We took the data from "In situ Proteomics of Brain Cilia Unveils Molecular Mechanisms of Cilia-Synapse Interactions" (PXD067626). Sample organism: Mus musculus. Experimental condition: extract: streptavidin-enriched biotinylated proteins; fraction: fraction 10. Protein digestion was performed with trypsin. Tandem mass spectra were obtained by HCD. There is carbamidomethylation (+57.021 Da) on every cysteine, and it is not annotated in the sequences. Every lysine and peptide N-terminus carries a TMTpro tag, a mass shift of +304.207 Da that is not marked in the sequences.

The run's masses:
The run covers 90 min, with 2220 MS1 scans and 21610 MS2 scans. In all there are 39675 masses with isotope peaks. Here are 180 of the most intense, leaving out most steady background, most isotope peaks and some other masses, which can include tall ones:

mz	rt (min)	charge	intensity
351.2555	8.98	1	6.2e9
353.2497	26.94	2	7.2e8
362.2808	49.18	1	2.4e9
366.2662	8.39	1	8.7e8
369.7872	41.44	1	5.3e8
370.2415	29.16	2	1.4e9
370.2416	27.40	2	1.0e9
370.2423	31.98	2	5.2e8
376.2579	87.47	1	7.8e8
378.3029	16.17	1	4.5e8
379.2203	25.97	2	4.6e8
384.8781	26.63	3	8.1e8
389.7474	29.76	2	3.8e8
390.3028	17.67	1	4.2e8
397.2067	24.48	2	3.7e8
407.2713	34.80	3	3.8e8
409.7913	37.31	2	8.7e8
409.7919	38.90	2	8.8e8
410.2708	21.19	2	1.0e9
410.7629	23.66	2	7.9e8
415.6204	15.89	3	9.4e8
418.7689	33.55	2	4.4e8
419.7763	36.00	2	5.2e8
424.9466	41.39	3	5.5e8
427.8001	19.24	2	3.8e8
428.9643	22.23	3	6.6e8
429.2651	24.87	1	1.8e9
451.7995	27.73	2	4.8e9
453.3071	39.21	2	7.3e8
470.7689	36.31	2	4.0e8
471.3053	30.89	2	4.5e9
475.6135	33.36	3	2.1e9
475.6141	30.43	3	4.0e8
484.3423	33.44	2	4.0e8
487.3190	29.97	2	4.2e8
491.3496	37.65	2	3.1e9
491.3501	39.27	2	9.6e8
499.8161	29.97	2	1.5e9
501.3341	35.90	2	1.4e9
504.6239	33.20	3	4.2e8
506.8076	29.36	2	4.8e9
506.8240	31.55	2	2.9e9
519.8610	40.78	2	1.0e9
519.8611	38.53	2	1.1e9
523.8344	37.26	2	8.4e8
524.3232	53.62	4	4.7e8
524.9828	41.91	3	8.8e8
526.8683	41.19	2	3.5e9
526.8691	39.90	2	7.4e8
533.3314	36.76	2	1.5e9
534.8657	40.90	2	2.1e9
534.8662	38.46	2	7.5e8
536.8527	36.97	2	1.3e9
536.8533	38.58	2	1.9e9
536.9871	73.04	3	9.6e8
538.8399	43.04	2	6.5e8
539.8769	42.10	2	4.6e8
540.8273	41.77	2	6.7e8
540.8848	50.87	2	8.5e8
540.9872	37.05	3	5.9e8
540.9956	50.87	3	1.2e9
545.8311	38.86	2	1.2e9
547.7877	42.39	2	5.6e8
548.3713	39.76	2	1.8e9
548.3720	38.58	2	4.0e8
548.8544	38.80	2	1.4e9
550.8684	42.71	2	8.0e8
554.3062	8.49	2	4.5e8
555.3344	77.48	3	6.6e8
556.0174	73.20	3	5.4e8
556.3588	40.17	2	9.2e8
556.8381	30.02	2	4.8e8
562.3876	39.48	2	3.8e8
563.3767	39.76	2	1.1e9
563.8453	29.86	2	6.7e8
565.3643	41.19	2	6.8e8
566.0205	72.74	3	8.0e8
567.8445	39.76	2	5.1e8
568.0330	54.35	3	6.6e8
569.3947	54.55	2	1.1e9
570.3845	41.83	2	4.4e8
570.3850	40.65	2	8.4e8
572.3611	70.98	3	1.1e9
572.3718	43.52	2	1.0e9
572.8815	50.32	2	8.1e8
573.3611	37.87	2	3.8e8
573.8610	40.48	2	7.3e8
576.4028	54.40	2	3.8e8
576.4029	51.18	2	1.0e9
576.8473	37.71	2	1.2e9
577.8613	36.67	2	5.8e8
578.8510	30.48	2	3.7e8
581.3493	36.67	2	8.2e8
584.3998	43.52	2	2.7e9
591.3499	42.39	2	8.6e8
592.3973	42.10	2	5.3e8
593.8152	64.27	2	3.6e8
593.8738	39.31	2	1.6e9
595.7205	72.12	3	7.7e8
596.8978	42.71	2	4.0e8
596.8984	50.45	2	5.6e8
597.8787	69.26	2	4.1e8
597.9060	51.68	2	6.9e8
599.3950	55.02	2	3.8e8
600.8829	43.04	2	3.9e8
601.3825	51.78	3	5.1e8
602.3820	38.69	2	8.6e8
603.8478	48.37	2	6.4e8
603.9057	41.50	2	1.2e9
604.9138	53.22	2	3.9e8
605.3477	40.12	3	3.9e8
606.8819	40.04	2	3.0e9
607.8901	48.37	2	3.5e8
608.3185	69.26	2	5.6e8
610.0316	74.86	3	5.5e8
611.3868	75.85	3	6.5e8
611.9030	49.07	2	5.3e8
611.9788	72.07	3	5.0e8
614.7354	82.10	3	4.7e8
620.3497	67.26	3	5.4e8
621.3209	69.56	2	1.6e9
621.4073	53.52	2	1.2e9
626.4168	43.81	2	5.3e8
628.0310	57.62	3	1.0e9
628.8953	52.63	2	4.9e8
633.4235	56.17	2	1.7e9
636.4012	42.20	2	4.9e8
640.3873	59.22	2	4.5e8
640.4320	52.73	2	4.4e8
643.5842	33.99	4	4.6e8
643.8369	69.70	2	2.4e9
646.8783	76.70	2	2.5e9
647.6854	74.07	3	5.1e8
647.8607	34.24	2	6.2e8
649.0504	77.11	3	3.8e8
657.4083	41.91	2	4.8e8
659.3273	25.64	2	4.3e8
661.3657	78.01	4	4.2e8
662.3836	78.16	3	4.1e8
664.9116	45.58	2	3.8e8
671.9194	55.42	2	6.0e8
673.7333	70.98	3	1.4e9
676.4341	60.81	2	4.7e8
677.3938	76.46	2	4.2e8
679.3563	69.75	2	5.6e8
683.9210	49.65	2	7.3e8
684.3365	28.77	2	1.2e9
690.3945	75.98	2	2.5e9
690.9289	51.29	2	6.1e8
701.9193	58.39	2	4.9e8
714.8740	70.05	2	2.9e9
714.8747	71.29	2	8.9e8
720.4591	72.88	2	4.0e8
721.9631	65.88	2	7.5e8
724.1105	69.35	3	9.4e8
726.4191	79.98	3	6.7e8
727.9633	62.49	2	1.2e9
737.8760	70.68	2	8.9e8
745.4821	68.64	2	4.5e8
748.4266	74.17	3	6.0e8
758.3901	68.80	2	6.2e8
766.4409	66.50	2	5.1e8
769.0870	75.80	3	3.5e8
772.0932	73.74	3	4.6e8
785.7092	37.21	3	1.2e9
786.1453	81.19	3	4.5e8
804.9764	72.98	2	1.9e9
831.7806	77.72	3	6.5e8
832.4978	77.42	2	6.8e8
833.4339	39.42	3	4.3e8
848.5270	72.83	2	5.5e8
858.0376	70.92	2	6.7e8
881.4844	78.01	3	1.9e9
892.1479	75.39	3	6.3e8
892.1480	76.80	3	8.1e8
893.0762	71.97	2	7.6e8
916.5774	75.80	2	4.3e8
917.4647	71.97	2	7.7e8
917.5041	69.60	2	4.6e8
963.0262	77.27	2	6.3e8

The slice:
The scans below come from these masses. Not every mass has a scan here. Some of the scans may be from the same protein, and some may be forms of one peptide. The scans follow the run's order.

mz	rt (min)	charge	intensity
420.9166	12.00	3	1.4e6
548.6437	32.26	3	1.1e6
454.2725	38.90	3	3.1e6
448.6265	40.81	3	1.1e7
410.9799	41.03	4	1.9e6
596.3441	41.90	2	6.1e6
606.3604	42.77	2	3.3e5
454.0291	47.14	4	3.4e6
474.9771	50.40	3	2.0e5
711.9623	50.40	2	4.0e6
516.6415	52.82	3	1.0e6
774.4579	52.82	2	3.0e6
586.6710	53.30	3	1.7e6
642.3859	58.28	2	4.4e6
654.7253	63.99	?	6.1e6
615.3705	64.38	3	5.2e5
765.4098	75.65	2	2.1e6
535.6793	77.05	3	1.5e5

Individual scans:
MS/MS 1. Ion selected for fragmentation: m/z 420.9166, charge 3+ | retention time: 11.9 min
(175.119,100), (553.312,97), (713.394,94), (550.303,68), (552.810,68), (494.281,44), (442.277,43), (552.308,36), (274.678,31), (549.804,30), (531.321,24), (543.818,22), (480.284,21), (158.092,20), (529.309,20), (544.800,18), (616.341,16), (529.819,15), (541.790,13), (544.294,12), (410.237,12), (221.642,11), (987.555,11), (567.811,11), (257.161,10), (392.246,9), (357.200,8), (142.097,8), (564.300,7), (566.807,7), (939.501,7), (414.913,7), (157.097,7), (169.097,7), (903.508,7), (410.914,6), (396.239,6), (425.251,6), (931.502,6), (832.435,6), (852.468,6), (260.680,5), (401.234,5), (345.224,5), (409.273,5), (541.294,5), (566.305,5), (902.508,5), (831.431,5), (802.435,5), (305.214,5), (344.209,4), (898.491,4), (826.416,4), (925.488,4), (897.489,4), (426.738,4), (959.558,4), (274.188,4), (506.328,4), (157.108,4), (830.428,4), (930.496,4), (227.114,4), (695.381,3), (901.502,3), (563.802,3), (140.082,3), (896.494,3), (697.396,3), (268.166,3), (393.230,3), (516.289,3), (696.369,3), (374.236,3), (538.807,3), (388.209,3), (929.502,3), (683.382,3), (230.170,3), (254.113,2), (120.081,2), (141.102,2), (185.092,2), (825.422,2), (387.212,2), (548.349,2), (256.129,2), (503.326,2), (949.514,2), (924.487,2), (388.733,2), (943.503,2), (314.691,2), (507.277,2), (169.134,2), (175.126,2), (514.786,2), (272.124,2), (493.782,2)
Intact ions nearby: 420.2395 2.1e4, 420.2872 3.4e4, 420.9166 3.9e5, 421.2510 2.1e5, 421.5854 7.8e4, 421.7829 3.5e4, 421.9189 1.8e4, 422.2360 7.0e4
Peaks accounted for: {"y1 +R": 175.119, "y2 +V": 274.188, "y3 +A": 345.224, "y4 +P": 442.277, "y4²⁺": 221.642, "y5 +S": 529.309, "y6 +S": 616.341, "y7 +P": 713.394, "y7²⁺": 357.200, "b1 +S": 392.246, "b2 +R": 548.349, "b2²⁺": 274.678, "b5²⁺ +PSS": 410.237, "b7 +PA": 987.555, "b7²⁺": 494.281, "b8²⁺ +V": 543.818, "y1-H2O": 157.108, "y1-NH3": 158.092, "y2-NH3": 257.161, "y4-NH3": 425.251, "y7-H2O": 695.381, "y7-NH3": 696.369, "y8-NH3": 852.468, "y8-NH3²⁺": 426.738, "b2-NH3": 531.321, "b3-NH3²⁺": 314.691, "b5-NH3": 802.435, "b5-H2O²⁺": 401.234, "a7": 959.558, "parent-H2O³⁺": 414.913, "internal PA-CO": 141.102, "internal PS-CO": 157.097, "internal PA": 169.097, "internal PS": 185.092, "internal PSS-H2O": 254.113, "internal SPA": 256.129, "internal PAV": 268.166, "internal PSS": 272.124, "intact tag": 305.214}
Matches:
1) SRPSSPAVR: 99%

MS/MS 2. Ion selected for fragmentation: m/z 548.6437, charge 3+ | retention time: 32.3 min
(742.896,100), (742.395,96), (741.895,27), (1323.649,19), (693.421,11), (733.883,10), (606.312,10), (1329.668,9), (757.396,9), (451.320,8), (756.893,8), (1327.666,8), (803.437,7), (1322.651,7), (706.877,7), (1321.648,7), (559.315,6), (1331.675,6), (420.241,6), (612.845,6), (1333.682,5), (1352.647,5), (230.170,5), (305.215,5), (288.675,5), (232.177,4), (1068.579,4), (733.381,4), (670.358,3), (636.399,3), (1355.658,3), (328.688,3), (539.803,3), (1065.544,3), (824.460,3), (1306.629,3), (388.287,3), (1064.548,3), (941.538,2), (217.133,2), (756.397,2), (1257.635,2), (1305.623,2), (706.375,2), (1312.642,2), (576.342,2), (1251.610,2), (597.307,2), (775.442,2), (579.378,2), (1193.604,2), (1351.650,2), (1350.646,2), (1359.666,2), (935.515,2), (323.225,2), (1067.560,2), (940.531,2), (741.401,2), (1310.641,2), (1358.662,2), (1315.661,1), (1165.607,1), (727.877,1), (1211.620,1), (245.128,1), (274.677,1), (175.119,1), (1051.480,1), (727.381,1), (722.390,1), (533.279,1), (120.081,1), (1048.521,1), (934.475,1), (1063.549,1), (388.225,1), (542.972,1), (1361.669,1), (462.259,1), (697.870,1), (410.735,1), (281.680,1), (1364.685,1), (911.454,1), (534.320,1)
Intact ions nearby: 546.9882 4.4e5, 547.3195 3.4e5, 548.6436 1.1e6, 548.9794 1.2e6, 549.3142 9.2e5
Peaks accounted for: {"y1 +K": 451.320, "y2 +Q": 579.378, "y3 +G": 636.399, "y4 +G": 693.421, "y5 +M": 824.460, "y7 +PF": 1068.579, "y8²⁺ +R": 612.845, "b1 +D": 420.241, "b2 +R": 576.342, "b2²⁺": 288.675, "b4²⁺ +PF": 410.735, "b7 +MGG": 1065.544, "b7²⁺": 533.279, "b8 +Q": 1193.604, "b8²⁺": 597.307, "y2-NH3²⁺": 281.680, "b2-NH3": 559.315, "b3-NH3²⁺": 328.688, "b4-NH3": 803.437, "b5-NH3": 934.475, "b7-NH3": 1048.521, "a8": 1165.607, "parent-NH3³⁺": 542.972, "Imm-F": 120.081, "intact tag": 305.215}
Matches:
1) DRPFMGGQK: 99%

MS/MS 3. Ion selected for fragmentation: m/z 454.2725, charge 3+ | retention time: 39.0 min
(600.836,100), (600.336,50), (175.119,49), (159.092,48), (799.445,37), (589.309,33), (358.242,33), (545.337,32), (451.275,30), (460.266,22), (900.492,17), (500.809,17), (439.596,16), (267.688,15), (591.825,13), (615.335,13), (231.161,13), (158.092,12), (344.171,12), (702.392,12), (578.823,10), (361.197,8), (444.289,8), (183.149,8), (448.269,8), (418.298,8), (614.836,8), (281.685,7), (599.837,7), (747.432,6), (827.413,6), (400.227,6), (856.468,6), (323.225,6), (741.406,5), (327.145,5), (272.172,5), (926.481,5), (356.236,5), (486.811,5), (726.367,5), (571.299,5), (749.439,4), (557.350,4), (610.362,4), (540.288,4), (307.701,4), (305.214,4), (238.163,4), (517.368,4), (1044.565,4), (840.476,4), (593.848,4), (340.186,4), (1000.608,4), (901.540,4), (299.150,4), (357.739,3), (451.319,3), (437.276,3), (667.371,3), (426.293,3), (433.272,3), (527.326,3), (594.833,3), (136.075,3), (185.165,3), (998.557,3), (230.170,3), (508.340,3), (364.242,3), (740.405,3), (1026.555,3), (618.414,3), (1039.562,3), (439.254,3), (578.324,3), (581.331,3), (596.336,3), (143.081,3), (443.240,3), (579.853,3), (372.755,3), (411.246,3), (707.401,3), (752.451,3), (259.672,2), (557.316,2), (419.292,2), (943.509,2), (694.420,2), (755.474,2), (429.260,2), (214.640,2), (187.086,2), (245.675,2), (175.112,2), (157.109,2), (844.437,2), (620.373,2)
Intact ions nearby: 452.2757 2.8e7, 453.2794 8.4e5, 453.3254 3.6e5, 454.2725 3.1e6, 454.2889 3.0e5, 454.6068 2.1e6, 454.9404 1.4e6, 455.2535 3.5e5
Peaks accounted for: {"y1 +R": 175.119, "y2 +W": 361.197, "y3 +V": 460.266, "y4 +E": 589.309, "y5 +I": 702.392, "y6 +P": 799.445, "y6²⁺": 400.227, "y7 +T": 900.492, "b1²⁺ +R": 231.161, "b2²⁺ +T": 281.685, "b5 +PIE": 901.540, "b5²⁺": 451.275, "b6 +V": 1000.608, "b6²⁺": 500.809, "b7²⁺ +W": 593.848, "y1-H2O": 157.109, "y1-NH3": 158.092, "y2-NH3": 344.171, "y3-NH3": 443.240, "y4-H2O": 571.299, "b2-NH3": 545.337, "b4-NH3": 755.474, "parent-H2O³⁺": 448.269, "internal PIE": 340.186, "internal PIEV": 439.254, "Imm-W": 159.092, "intact tag": 305.214}
Matches:
1) RTPIEVWR: 99%

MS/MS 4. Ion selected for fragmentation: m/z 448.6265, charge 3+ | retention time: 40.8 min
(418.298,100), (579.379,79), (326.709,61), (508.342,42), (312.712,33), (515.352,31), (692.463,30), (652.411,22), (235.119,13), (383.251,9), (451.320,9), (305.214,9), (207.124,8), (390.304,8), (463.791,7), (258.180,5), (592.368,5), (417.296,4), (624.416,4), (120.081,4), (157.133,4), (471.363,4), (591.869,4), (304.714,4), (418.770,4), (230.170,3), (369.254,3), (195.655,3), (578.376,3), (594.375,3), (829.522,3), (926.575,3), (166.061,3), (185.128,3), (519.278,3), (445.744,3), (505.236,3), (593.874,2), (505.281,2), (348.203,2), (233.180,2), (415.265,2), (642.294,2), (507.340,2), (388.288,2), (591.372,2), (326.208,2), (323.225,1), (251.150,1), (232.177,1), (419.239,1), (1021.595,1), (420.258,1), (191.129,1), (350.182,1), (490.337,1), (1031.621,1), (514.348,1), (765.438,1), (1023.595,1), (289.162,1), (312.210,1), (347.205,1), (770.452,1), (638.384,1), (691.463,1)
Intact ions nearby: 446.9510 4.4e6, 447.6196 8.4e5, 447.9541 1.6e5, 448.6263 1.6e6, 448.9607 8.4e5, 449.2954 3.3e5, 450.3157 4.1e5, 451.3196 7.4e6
Peaks accounted for: {"y1 +K": 451.320, "y2 +G": 508.342, "y3 +A": 579.379, "y4 +L": 692.463, "y5 +H": 829.522, "y5²⁺": 415.265, "y6 +P": 926.575, "y6²⁺": 463.791, "b1 +I": 418.298, "b2 +P": 515.352, "b3 +H": 652.411, "b3²⁺": 326.709, "b4²⁺ +L": 383.251, "b5²⁺ +A": 418.770, "a1": 390.304, "a3": 624.416, "internal LA-CO": 157.133, "internal LA": 185.128, "internal PH-CO": 207.124, "internal PH": 235.119, "internal HL": 251.150, "internal PHL": 348.203, "internal PHLA": 419.239, "intact tag": 305.214}
Matches:
1) IPHLAGK: 99%

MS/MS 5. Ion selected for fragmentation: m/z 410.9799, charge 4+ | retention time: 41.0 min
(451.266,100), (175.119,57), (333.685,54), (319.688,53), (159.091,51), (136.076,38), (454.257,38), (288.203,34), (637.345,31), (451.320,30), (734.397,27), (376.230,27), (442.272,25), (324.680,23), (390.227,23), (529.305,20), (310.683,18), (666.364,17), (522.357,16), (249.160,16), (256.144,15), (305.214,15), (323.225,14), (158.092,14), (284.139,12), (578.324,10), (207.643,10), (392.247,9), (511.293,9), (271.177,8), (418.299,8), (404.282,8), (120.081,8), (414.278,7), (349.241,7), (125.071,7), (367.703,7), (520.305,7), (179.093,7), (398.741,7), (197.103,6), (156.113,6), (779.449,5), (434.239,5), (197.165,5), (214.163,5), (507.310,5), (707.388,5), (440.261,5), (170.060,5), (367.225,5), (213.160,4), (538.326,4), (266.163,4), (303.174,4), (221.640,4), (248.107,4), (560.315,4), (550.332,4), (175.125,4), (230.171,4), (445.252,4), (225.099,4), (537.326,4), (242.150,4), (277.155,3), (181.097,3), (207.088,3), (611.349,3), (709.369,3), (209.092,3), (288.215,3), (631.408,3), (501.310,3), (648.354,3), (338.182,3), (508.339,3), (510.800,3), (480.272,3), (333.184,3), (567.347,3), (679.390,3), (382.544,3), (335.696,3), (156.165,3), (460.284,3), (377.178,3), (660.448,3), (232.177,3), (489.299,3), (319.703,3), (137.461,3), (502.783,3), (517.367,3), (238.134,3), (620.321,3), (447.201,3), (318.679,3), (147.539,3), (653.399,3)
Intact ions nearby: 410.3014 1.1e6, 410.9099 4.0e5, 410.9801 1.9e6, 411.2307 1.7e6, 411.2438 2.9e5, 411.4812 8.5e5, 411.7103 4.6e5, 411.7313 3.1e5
Peaks accounted for: {"y1 +R": 175.119, "y2 +L": 288.203, "y3 +Y": 451.266, "y4 +W": 637.345, "y5 +P": 734.397, "y5²⁺": 367.703, "b1 +H": 442.272, "b1²⁺": 221.640, "b2 +S": 529.305, "b3 +H": 666.364, "b3²⁺": 333.685, "b4 +I": 779.449, "b4²⁺": 390.227, "b5²⁺ +Q": 454.257, "b5³⁺": 303.174, "b6²⁺ +P": 502.783, "y1-NH3": 158.092, "y2-NH3": 271.177, "y3-NH3": 434.239, "y4-NH3": 620.321, "b2-H2O": 511.293, "b3-H2O": 648.354, "b3-H2O²⁺": 324.680, "b5-H2O²⁺": 445.252, "a1": 414.278, "a2": 501.310, "internal SH-CO": 197.103, "internal SH-H2O": 207.088, "internal SH": 225.099, "internal IQ": 242.150, "internal YL-CO": 249.160, "internal PW-CO": 256.144, "internal YL": 277.155, "internal PW": 284.139, "internal SHI": 338.182, "internal PWY": 447.201, "Imm-Y": 136.076, "Imm-W": 159.091, "intact tag": 305.214}
Matches:
1) HSHIQPWYLR: 99%

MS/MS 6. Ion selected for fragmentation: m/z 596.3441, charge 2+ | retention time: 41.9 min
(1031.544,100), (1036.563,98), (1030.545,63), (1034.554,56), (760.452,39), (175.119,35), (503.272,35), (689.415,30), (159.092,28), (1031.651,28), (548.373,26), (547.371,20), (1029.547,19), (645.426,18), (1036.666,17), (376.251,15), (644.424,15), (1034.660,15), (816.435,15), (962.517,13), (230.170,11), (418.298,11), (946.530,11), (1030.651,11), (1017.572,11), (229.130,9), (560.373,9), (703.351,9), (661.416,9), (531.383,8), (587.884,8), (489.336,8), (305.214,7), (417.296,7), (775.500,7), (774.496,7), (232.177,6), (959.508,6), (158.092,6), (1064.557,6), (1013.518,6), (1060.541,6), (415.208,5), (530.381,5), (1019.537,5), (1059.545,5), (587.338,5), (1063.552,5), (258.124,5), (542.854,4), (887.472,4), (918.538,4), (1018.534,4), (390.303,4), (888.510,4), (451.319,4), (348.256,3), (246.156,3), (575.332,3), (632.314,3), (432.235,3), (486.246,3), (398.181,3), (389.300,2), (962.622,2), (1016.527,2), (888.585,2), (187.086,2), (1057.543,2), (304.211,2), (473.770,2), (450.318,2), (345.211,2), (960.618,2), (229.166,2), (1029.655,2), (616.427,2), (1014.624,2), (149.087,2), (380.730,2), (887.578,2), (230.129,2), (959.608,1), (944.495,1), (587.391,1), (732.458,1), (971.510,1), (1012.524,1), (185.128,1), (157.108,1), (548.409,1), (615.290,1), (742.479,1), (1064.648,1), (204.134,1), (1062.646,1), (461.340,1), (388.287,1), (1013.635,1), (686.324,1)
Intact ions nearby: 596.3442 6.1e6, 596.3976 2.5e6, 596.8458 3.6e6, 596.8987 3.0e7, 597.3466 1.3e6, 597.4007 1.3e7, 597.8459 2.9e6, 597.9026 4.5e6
Peaks accounted for: {"y1 +R": 175.119, "y2 +A": 246.156, "y3 +W": 432.235, "y4 +A": 503.272, "y7 +EAL": 816.435, "b1 +A": 376.251, "b4 +EAL": 689.415, "b5 +A": 760.452, "b6 +W": 946.530, "b7 +A": 1017.572, "y1-H2O": 157.108, "y1-NH3": 158.092, "y2-NH3": 229.130, "y3-NH3": 415.208, "y4-NH3": 486.246, "a1": 348.256, "a4": 661.416, "a5": 732.458, "a6": 918.538, "parent-H2O²⁺": 587.338, "Imm-W": 159.092, "intact tag": 305.214}
Matches:
1) AEALAWAR: 90%

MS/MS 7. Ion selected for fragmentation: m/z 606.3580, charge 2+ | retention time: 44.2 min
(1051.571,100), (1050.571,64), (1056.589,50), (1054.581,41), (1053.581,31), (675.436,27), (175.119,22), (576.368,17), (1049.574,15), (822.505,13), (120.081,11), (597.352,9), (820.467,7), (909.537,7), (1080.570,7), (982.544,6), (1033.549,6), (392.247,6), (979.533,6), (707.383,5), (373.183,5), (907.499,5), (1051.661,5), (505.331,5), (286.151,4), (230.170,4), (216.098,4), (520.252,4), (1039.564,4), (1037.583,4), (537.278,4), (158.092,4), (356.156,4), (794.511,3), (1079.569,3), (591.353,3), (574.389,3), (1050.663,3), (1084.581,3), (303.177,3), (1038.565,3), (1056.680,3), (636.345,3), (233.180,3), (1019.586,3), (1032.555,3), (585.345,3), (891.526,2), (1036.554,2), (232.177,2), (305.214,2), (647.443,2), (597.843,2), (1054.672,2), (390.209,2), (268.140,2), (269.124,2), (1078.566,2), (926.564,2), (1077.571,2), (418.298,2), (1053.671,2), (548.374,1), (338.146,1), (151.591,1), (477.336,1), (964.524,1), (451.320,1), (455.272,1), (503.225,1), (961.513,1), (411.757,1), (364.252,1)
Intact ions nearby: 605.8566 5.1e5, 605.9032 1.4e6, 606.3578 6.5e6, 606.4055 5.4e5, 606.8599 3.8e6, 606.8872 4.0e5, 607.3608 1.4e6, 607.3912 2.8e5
Peaks accounted for: {"y1 +R": 175.119, "y2 +Q": 303.177, "y3 +S": 390.209, "y4 +F": 537.278, "y5 +V": 636.345, "y6 +A": 707.383, "y7 +L": 820.467, "b1 +S": 392.247, "b2 +L": 505.331, "b3 +A": 576.368, "b4 +V": 675.436, "b5 +F": 822.505, "b6 +S": 909.537, "y1-NH3": 158.092, "y2-NH3": 286.151, "y3-NH3": 373.183, "y4-NH3": 520.252, "b6-H2O": 891.526, "b7-H2O": 1019.586, "a1": 364.252, "a2": 477.336, "a3": 548.374, "a4": 647.443, "a5": 794.511, "parent-H2O²⁺": 597.352, "parent-NH3²⁺": 597.843, "Imm-F": 120.081, "intact tag": 305.214}
Matches:
1) SLAVFSQR: 99%

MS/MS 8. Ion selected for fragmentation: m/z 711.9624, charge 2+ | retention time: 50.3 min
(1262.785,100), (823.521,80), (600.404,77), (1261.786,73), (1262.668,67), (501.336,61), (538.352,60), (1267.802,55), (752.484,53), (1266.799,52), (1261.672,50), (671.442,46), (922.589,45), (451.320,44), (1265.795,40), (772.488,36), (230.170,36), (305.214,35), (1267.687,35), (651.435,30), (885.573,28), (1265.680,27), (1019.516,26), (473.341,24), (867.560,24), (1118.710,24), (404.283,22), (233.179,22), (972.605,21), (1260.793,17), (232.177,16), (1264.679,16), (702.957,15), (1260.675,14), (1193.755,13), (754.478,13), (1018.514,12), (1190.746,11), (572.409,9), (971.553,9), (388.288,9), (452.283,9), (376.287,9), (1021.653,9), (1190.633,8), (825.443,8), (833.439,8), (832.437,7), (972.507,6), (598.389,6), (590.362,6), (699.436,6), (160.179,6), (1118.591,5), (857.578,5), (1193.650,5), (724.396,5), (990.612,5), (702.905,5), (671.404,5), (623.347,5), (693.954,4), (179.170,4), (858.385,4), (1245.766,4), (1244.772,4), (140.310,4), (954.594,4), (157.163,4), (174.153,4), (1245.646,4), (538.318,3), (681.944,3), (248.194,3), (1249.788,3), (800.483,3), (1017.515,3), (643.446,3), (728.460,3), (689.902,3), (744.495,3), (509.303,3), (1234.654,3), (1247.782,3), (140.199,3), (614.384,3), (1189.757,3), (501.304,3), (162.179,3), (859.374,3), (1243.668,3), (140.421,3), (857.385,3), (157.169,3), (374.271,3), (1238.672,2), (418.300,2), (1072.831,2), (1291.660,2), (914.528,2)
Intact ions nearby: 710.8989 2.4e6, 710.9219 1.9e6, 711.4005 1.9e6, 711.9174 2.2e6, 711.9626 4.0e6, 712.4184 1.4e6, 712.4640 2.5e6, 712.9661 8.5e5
Peaks accounted for: {"y1 +K": 451.320, "y2 +S": 538.352, "y3 +I": 651.435, "y4 +T": 752.484, "y5 +A": 823.521, "y6 +V": 922.589, "y7 +V": 1021.653, "b2 +PV": 501.336, "b3 +V": 600.404, "b4 +A": 671.442, "b5 +T": 772.488, "b6 +I": 885.573, "b7 +S": 972.605, "b5-H2O": 754.478, "b6-H2O": 867.560, "b7-H2O": 954.594, "a1": 374.271, "a2": 473.341, "a3": 572.409, "a4": 643.446, "a5": 744.495, "a6": 857.578, "parent-H2O²⁺": 702.957, "intact tag": 305.214}
Matches:
1) PVVATISK: 99%

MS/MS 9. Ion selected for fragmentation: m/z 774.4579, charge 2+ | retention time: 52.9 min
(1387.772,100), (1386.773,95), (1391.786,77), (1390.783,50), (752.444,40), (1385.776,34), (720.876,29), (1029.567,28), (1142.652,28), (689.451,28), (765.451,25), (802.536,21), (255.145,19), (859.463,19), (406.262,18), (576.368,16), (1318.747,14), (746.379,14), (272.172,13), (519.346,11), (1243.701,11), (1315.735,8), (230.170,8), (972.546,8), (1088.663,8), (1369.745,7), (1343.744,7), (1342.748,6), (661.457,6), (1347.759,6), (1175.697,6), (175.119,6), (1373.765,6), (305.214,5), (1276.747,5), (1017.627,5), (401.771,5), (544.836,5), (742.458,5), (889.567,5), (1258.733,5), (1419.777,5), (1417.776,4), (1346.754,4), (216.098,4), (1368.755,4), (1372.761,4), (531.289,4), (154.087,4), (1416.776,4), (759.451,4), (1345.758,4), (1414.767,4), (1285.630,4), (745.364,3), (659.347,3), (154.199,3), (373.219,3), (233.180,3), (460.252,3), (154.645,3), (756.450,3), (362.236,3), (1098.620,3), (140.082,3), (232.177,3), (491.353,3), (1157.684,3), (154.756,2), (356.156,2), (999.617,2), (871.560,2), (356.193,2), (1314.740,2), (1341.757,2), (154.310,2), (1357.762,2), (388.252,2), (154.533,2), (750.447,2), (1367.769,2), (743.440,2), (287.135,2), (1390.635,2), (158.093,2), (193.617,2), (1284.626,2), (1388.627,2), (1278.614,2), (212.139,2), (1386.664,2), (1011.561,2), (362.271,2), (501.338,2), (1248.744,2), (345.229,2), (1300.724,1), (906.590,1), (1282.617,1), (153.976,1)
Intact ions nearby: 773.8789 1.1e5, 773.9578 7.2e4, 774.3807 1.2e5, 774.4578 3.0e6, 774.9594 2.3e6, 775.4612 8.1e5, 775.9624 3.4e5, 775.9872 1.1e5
Peaks accounted for: {"y1 +R": 175.119, "y2 +P": 272.172, "y3 +T": 373.219, "y4 +S": 460.252, "y5 +A": 531.289, "y6 +Q": 659.347, "y7 +S": 746.379, "y8 +I": 859.463, "y9 +I": 972.546, "y10 +G": 1029.567, "y11 +L": 1142.652, "b1 +T": 406.262, "b2 +L": 519.346, "b3 +G": 576.368, "b4 +I": 689.451, "b5 +I": 802.536, "b6 +S": 889.567, "b7 +Q": 1017.627, "b8 +A": 1088.663, "b9 +S": 1175.697, "b10 +T": 1276.747, "y1-NH3": 158.093, "y2-NH3": 255.145, "y3-NH3": 356.193, "y10-H2O": 1011.561, "b2-H2O": 501.338, "b6-H2O": 871.560, "b7-H2O": 999.617, "b9-H2O": 1157.684, "b10-H2O": 1258.733, "a2": 491.353, "a4": 661.457, "a10": 1248.744, "parent-H2O²⁺": 765.451, "internal SQA": 287.135, "intact tag": 305.214}
Matches:
1) TLGIISQASTPR: 99%

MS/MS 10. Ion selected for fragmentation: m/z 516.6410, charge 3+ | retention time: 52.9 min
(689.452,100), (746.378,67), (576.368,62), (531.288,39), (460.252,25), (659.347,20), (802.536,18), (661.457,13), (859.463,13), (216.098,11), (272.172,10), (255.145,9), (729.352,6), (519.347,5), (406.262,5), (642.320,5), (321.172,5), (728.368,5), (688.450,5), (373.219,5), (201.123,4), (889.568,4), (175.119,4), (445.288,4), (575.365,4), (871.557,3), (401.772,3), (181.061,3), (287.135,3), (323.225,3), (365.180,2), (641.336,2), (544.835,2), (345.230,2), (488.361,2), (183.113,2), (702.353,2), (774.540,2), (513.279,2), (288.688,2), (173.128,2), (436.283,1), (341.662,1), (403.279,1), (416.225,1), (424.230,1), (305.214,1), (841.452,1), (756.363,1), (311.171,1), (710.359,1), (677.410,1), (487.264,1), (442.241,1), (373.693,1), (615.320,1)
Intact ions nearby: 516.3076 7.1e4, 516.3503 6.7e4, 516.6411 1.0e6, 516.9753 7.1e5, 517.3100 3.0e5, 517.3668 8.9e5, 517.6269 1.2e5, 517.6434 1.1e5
The same neutral mass as scan 9, at another charge and at about the same time. The peaks in common include scan 9's y1, y2, y3, y4, y5, y6, y7 and y8.
Peaks accounted for: {"y1 +R": 175.119, "y2 +P": 272.172, "y3 +T": 373.219, "y4 +S": 460.252, "y5 +A": 531.288, "y6 +Q": 659.347, "y7 +S": 746.378, "y7²⁺": 373.693, "y8 +I": 859.463, "b1 +T": 406.262, "b2 +L": 519.347, "b3 +G": 576.368, "b4 +I": 689.452, "b5 +I": 802.536, "b6 +S": 889.568, "y2-NH3": 255.145, "y4-H2O": 442.241, "y5-H2O": 513.279, "y6-H2O": 641.336, "y6-NH3": 642.320, "y6-H2O²⁺": 321.172, "y7-H2O": 728.368, "y7-NH3": 729.352, "y7-NH3²⁺": 365.180, "y8-H2O": 841.452, "b6-H2O": 871.557, "a4": 661.457, "a5": 774.540, "internal IS-CO": 173.128, "internal IS-H2O": 183.113, "internal IS": 201.123, "internal SQ": 216.098, "internal SQA": 287.135, "intact tag": 305.214}
Matches:
1) TLGIISQASTPR: 99%

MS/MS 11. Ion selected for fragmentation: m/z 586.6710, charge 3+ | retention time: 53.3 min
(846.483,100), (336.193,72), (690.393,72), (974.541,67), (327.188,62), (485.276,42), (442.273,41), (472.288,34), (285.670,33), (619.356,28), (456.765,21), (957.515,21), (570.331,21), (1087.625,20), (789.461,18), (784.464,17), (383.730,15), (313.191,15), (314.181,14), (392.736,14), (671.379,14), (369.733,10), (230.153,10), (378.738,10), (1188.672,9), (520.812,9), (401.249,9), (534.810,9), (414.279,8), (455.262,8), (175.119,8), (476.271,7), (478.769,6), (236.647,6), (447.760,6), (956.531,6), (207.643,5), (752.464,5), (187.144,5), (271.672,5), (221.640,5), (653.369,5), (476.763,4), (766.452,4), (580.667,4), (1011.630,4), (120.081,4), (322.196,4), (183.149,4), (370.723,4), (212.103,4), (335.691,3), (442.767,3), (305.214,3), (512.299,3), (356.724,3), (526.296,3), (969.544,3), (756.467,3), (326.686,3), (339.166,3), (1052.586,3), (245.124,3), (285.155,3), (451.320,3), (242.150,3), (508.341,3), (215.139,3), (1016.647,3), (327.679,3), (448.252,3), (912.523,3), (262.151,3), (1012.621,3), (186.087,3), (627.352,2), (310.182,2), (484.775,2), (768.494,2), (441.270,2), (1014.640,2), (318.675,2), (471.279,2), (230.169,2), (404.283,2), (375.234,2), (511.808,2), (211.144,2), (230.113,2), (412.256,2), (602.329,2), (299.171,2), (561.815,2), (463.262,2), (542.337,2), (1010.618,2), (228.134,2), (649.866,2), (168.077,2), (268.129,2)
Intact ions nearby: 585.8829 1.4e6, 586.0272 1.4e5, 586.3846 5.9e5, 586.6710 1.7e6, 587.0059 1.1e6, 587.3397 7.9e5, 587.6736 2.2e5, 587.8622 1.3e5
Peaks accounted for: {"y1 +R": 175.119, "y2 +S": 262.151, "y3 +I": 375.234, "y4 +P": 472.288, "y4²⁺": 236.647, "y5 +F": 619.356, "y5²⁺": 310.182, "y6 +A": 690.393, "y7 +V": 789.461, "y8 +G": 846.483, "y9 +Q": 974.541, "y10 +L": 1087.625, "y11 +T": 1188.672, "b1 +H": 442.273, "b1²⁺": 221.640, "b2 +Q": 570.331, "b2²⁺": 285.670, "b3 +T": 671.379, "b3²⁺": 336.193, "b4 +L": 784.464, "b4²⁺": 392.736, "b5 +Q": 912.523, "b5²⁺": 456.765, "b6 +G": 969.544, "b6²⁺": 485.276, "b7²⁺ +V": 534.810, "y2-NH3": 245.124, "y4-NH3": 455.262, "y4-NH3²⁺": 228.134, "y5-NH3": 602.329, "y9-H2O": 956.531, "y9-NH3": 957.515, "y9-H2O²⁺": 478.769, "y12-H2O²⁺": 649.866, "b3-H2O": 653.369, "b3-H2O²⁺": 327.188, "b3-NH3²⁺": 327.679, "b4-H2O": 766.452, "b4-H2O²⁺": 383.730, "b5-H2O²⁺": 447.760, "b5-NH3²⁺": 448.252, "b6-H2O²⁺": 476.271, "b6-NH3²⁺": 476.763, "b7-NH3²⁺": 526.296, "b8-NH3²⁺": 561.815, "a1": 414.279, "a2": 542.337, "a4": 756.467, "parent-H2O³⁺": 580.667, "internal PI-CO": 183.149, "internal QG": 186.087, "internal TL-CO": 187.144, "internal PI": 211.144, "internal QT-H2O": 212.103, "internal TL": 215.139, "internal QT": 230.113, "internal LQ": 242.150, "internal QGV": 285.155, "internal LQG": 299.171, "Imm-F": 120.081, "intact tag": 305.214}
Matches:
1) HQTLQGVAFPISR: 99%

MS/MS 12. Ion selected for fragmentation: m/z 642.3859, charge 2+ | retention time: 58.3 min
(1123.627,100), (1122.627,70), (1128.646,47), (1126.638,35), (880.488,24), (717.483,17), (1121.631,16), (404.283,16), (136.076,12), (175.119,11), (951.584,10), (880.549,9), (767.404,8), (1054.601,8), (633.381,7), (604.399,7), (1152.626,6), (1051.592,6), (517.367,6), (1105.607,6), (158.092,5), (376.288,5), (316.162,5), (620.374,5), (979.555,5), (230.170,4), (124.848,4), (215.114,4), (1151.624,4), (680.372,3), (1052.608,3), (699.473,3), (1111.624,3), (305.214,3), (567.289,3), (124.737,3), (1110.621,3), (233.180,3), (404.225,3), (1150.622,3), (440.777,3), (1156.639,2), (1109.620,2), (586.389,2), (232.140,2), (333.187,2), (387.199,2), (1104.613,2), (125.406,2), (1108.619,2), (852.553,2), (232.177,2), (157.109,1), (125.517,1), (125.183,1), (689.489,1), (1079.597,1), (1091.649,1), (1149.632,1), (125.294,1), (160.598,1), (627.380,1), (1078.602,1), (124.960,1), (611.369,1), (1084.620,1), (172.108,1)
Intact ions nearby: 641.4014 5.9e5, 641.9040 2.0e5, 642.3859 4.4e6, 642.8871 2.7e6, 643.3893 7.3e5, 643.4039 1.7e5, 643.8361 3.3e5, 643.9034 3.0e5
Peaks accounted for: {"y1 +R": 175.119, "y2 +G": 232.140, "y3 +T": 333.187, "y4 +A": 404.225, "y5 +Y": 567.289, "y6 +L": 680.372, "y7 +S": 767.404, "y8 +L": 880.488, "b1 +V": 404.283, "b2 +L": 517.367, "b3 +S": 604.399, "b4 +L": 717.483, "b5 +Y": 880.549, "b6 +A": 951.584, "y1-H2O": 157.109, "y1-NH3": 158.092, "y2-NH3": 215.114, "y3-NH3": 316.162, "y4-NH3": 387.199, "b3-H2O": 586.389, "b4-H2O": 699.473, "b8-H2O": 1091.649, "a1": 376.288, "a4": 689.489, "a5": 852.553, "parent-H2O²⁺": 633.381, "Imm-Y": 136.076, "intact tag": 305.214}
Matches:
1) VLSLYATGR: 99%

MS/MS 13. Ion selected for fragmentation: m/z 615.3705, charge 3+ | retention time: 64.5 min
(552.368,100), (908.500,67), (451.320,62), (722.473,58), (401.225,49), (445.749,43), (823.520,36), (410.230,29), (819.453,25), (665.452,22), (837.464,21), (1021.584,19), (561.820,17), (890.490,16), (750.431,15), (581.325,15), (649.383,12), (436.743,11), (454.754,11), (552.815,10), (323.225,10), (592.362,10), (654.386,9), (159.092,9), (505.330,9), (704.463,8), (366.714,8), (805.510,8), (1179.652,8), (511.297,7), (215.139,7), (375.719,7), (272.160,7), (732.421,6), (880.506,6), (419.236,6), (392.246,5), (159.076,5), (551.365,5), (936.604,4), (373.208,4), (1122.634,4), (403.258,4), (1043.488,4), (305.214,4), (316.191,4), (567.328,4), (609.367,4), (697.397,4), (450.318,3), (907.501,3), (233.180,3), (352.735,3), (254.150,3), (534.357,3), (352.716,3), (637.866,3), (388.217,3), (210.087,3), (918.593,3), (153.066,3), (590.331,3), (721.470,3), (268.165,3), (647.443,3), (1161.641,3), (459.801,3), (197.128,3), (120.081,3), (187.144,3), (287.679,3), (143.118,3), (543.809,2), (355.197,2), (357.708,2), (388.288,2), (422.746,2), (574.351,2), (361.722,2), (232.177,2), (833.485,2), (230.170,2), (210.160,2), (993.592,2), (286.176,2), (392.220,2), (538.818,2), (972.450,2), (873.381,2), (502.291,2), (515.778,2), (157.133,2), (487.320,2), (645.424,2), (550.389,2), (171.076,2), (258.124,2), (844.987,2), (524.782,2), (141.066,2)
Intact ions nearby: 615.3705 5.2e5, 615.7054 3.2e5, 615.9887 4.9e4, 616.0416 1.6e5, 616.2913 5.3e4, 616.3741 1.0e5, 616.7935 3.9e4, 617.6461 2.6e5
Peaks accounted for: {"y1 +K": 451.320, "y2 +T": 552.368, "y3 +L": 665.452, "y4 +G": 722.473, "y5 +T": 823.520, "y6 +L": 936.604, "b1 +S": 392.246, "b2 +L": 505.330, "b3 +S": 592.362, "b4 +G": 649.383, "b5 +T": 750.431, "b6 +S": 837.464, "b7 +A": 908.500, "b8 +L": 1021.584, "b9 +T": 1122.634, "b10 +G": 1179.652, "y2-H2O": 534.357, "y3-H2O": 647.443, "y4-H2O": 704.463, "y4-H2O²⁺": 352.735, "y5-H2O": 805.510, "y5-H2O²⁺": 403.258, "y6-H2O": 918.593, "y6-H2O²⁺": 459.801, "b2-H2O": 487.320, "b3-H2O": 574.351, "b5-H2O": 732.421, "b6-H2O": 819.453, "b7-H2O": 890.490, "b10-H2O": 1161.641, "a7": 880.506, "a8": 993.592, "parent-H2O³⁺": 609.367, "internal GT-H2O": 141.066, "internal GT": 159.076, "internal LT-CO": 187.144, "internal LT-H2O": 197.128, "internal LT": 215.139, "internal SAL-H2O": 254.150, "internal ALT-H2O": 268.165, "internal SAL": 272.160, "internal ALT": 286.176, "internal TSAL": 373.208, "intact tag": 305.214}
Matches:
1) SLSGTSALTGLTK: 99%

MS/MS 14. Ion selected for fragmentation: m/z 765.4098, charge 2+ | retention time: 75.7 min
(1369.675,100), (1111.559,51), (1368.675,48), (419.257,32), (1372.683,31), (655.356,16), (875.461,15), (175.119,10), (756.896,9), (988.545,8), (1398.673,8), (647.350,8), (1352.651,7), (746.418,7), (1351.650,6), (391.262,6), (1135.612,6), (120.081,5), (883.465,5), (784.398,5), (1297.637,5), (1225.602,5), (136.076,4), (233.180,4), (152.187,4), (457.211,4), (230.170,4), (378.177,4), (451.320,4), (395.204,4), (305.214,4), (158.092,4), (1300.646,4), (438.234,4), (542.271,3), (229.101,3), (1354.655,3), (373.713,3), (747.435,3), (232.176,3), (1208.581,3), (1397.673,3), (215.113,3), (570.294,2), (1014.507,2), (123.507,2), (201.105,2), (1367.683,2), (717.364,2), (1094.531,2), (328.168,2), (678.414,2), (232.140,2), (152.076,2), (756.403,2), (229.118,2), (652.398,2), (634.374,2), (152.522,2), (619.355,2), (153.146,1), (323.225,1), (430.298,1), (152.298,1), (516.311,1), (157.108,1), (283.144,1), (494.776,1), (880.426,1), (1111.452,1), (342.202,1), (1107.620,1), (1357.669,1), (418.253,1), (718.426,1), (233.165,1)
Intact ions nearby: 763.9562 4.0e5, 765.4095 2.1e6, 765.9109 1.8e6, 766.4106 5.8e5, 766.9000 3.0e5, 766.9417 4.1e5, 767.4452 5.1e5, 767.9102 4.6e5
Peaks accounted for: {"y1 +R": 175.119, "y2 +G": 232.140, "y3 +Y": 395.204, "y4 +F": 542.271, "y5 +L": 655.356, "y6 +E": 784.398, "y7 +V": 883.465, "y8 +M": 1014.507, "y9 +P": 1111.559, "b1 +N": 419.257, "b2 +P": 516.311, "b3 +M": 647.350, "b4 +V": 746.418, "b5 +E": 875.461, "b6 +L": 988.545, "b7 +F": 1135.612, "y1-H2O": 157.108, "y1-NH3": 158.092, "y2-NH3": 215.113, "y3-NH3": 378.177, "y9-NH3": 1094.531, "a1": 391.262, "a3": 619.355, "a4": 718.426, "a7": 1107.620, "parent-H2O²⁺": 756.403, "parent-NH3²⁺": 756.896, "internal PM-CO": 201.105, "internal PM": 229.101, "internal VE": 229.118, "internal PMV": 328.168, "internal VEL": 342.202, "internal PMVE": 457.211, "internal PMVEL": 570.294, "internal PMVELF": 717.364, "Imm-F": 120.081, "Imm-Y": 136.076, "intact tag": 305.214}
Matches:
1) NPMVELFYGR: 99%

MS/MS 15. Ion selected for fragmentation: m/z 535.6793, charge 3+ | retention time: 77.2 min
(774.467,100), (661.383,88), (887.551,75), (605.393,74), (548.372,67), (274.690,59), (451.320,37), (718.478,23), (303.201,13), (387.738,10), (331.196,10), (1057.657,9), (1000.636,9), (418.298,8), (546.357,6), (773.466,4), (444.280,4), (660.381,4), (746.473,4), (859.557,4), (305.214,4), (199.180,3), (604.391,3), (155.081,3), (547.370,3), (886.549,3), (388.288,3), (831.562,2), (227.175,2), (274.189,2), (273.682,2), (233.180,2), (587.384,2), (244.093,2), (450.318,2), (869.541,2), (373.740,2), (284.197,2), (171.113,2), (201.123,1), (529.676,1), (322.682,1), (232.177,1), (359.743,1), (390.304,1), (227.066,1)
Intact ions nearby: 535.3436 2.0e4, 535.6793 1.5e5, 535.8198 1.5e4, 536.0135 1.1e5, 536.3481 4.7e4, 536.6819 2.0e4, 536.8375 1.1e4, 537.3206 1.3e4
Peaks accounted for: {"y1 +K": 451.320, "y2 +P": 548.372, "y2²⁺": 274.690, "y3 +G": 605.393, "y3²⁺": 303.201, "y4 +L": 718.478, "y4²⁺": 359.743, "y5 +L": 831.562, "b1 +L": 418.298, "b2 +Q": 546.357, "b3 +D": 661.383, "b4 +L": 774.467, "b5 +L": 887.551, "b6 +L": 1000.636, "b7 +G": 1057.657, "y3-H2O": 587.384, "b5-H2O": 869.541, "a1": 390.304, "a4": 746.473, "a5": 859.557, "parent-H2O³⁺": 529.676, "internal GP": 155.081, "internal LG": 171.113, "internal LL-CO": 199.180, "internal LL": 227.175, "internal QD": 244.093, "internal LLG": 284.197, "intact tag": 305.214}
Matches:
1) LQDLLLGPK: 99%

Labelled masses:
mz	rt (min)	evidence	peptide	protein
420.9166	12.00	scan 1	SRPSSPAVR	Zranb2
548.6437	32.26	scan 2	DRPFMGGQK	Ptges2
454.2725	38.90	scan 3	RTPIEVWR	Usp25
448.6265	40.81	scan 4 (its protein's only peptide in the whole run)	IPHLAGK	Stim1 (rests on one peptide)
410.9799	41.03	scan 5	HSHIQPWYLR	Ptges2
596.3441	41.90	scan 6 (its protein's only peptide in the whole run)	AEALAWAR	Chtf18 (rests on one peptide)
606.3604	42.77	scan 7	SLAVFSQR	Pdcd6ip
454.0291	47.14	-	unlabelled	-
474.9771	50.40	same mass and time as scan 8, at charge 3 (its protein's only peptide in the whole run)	PVVATISK	Slc7a11 (rests on one peptide)
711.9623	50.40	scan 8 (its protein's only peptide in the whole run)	PVVATISK	Slc7a11 (rests on one peptide)
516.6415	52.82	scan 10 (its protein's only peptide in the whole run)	TLGIISQASTPR	Dmtn (rests on one peptide)
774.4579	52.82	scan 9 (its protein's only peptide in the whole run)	TLGIISQASTPR	Dmtn (rests on one peptide)
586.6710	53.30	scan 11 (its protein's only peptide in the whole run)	HQTLQGVAFPISR	Twf1 (rests on one peptide)
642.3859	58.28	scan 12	VLSLYATGR	Actr1b (or a close relative)
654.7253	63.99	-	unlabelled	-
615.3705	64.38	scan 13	SLSGTSALTGLTK	Ints1
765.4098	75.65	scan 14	NPMVELFYGR	Usp25
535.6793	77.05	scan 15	LQDLLLGPK	Ints1

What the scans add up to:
- Scans 2 and 5: 2 peptides of Prostaglandin E synthase 2 (Ptges2, Q8BWM0). These scans cover residues 320-328 and 355-364 of its 384 residues.
- Scans 3 and 14: 2 peptides of Ubiquitin carboxyl-terminal hydrolase 25 (Usp25, P57080). These scans cover residues 146-153 and 293-302 of its 1055 residues.
- Scans 13 and 15: 2 peptides of Integrator complex subunit 1 (Ints1, Q6P4S8). These scans cover residues 64-76 and 956-964 of its 2195 residues.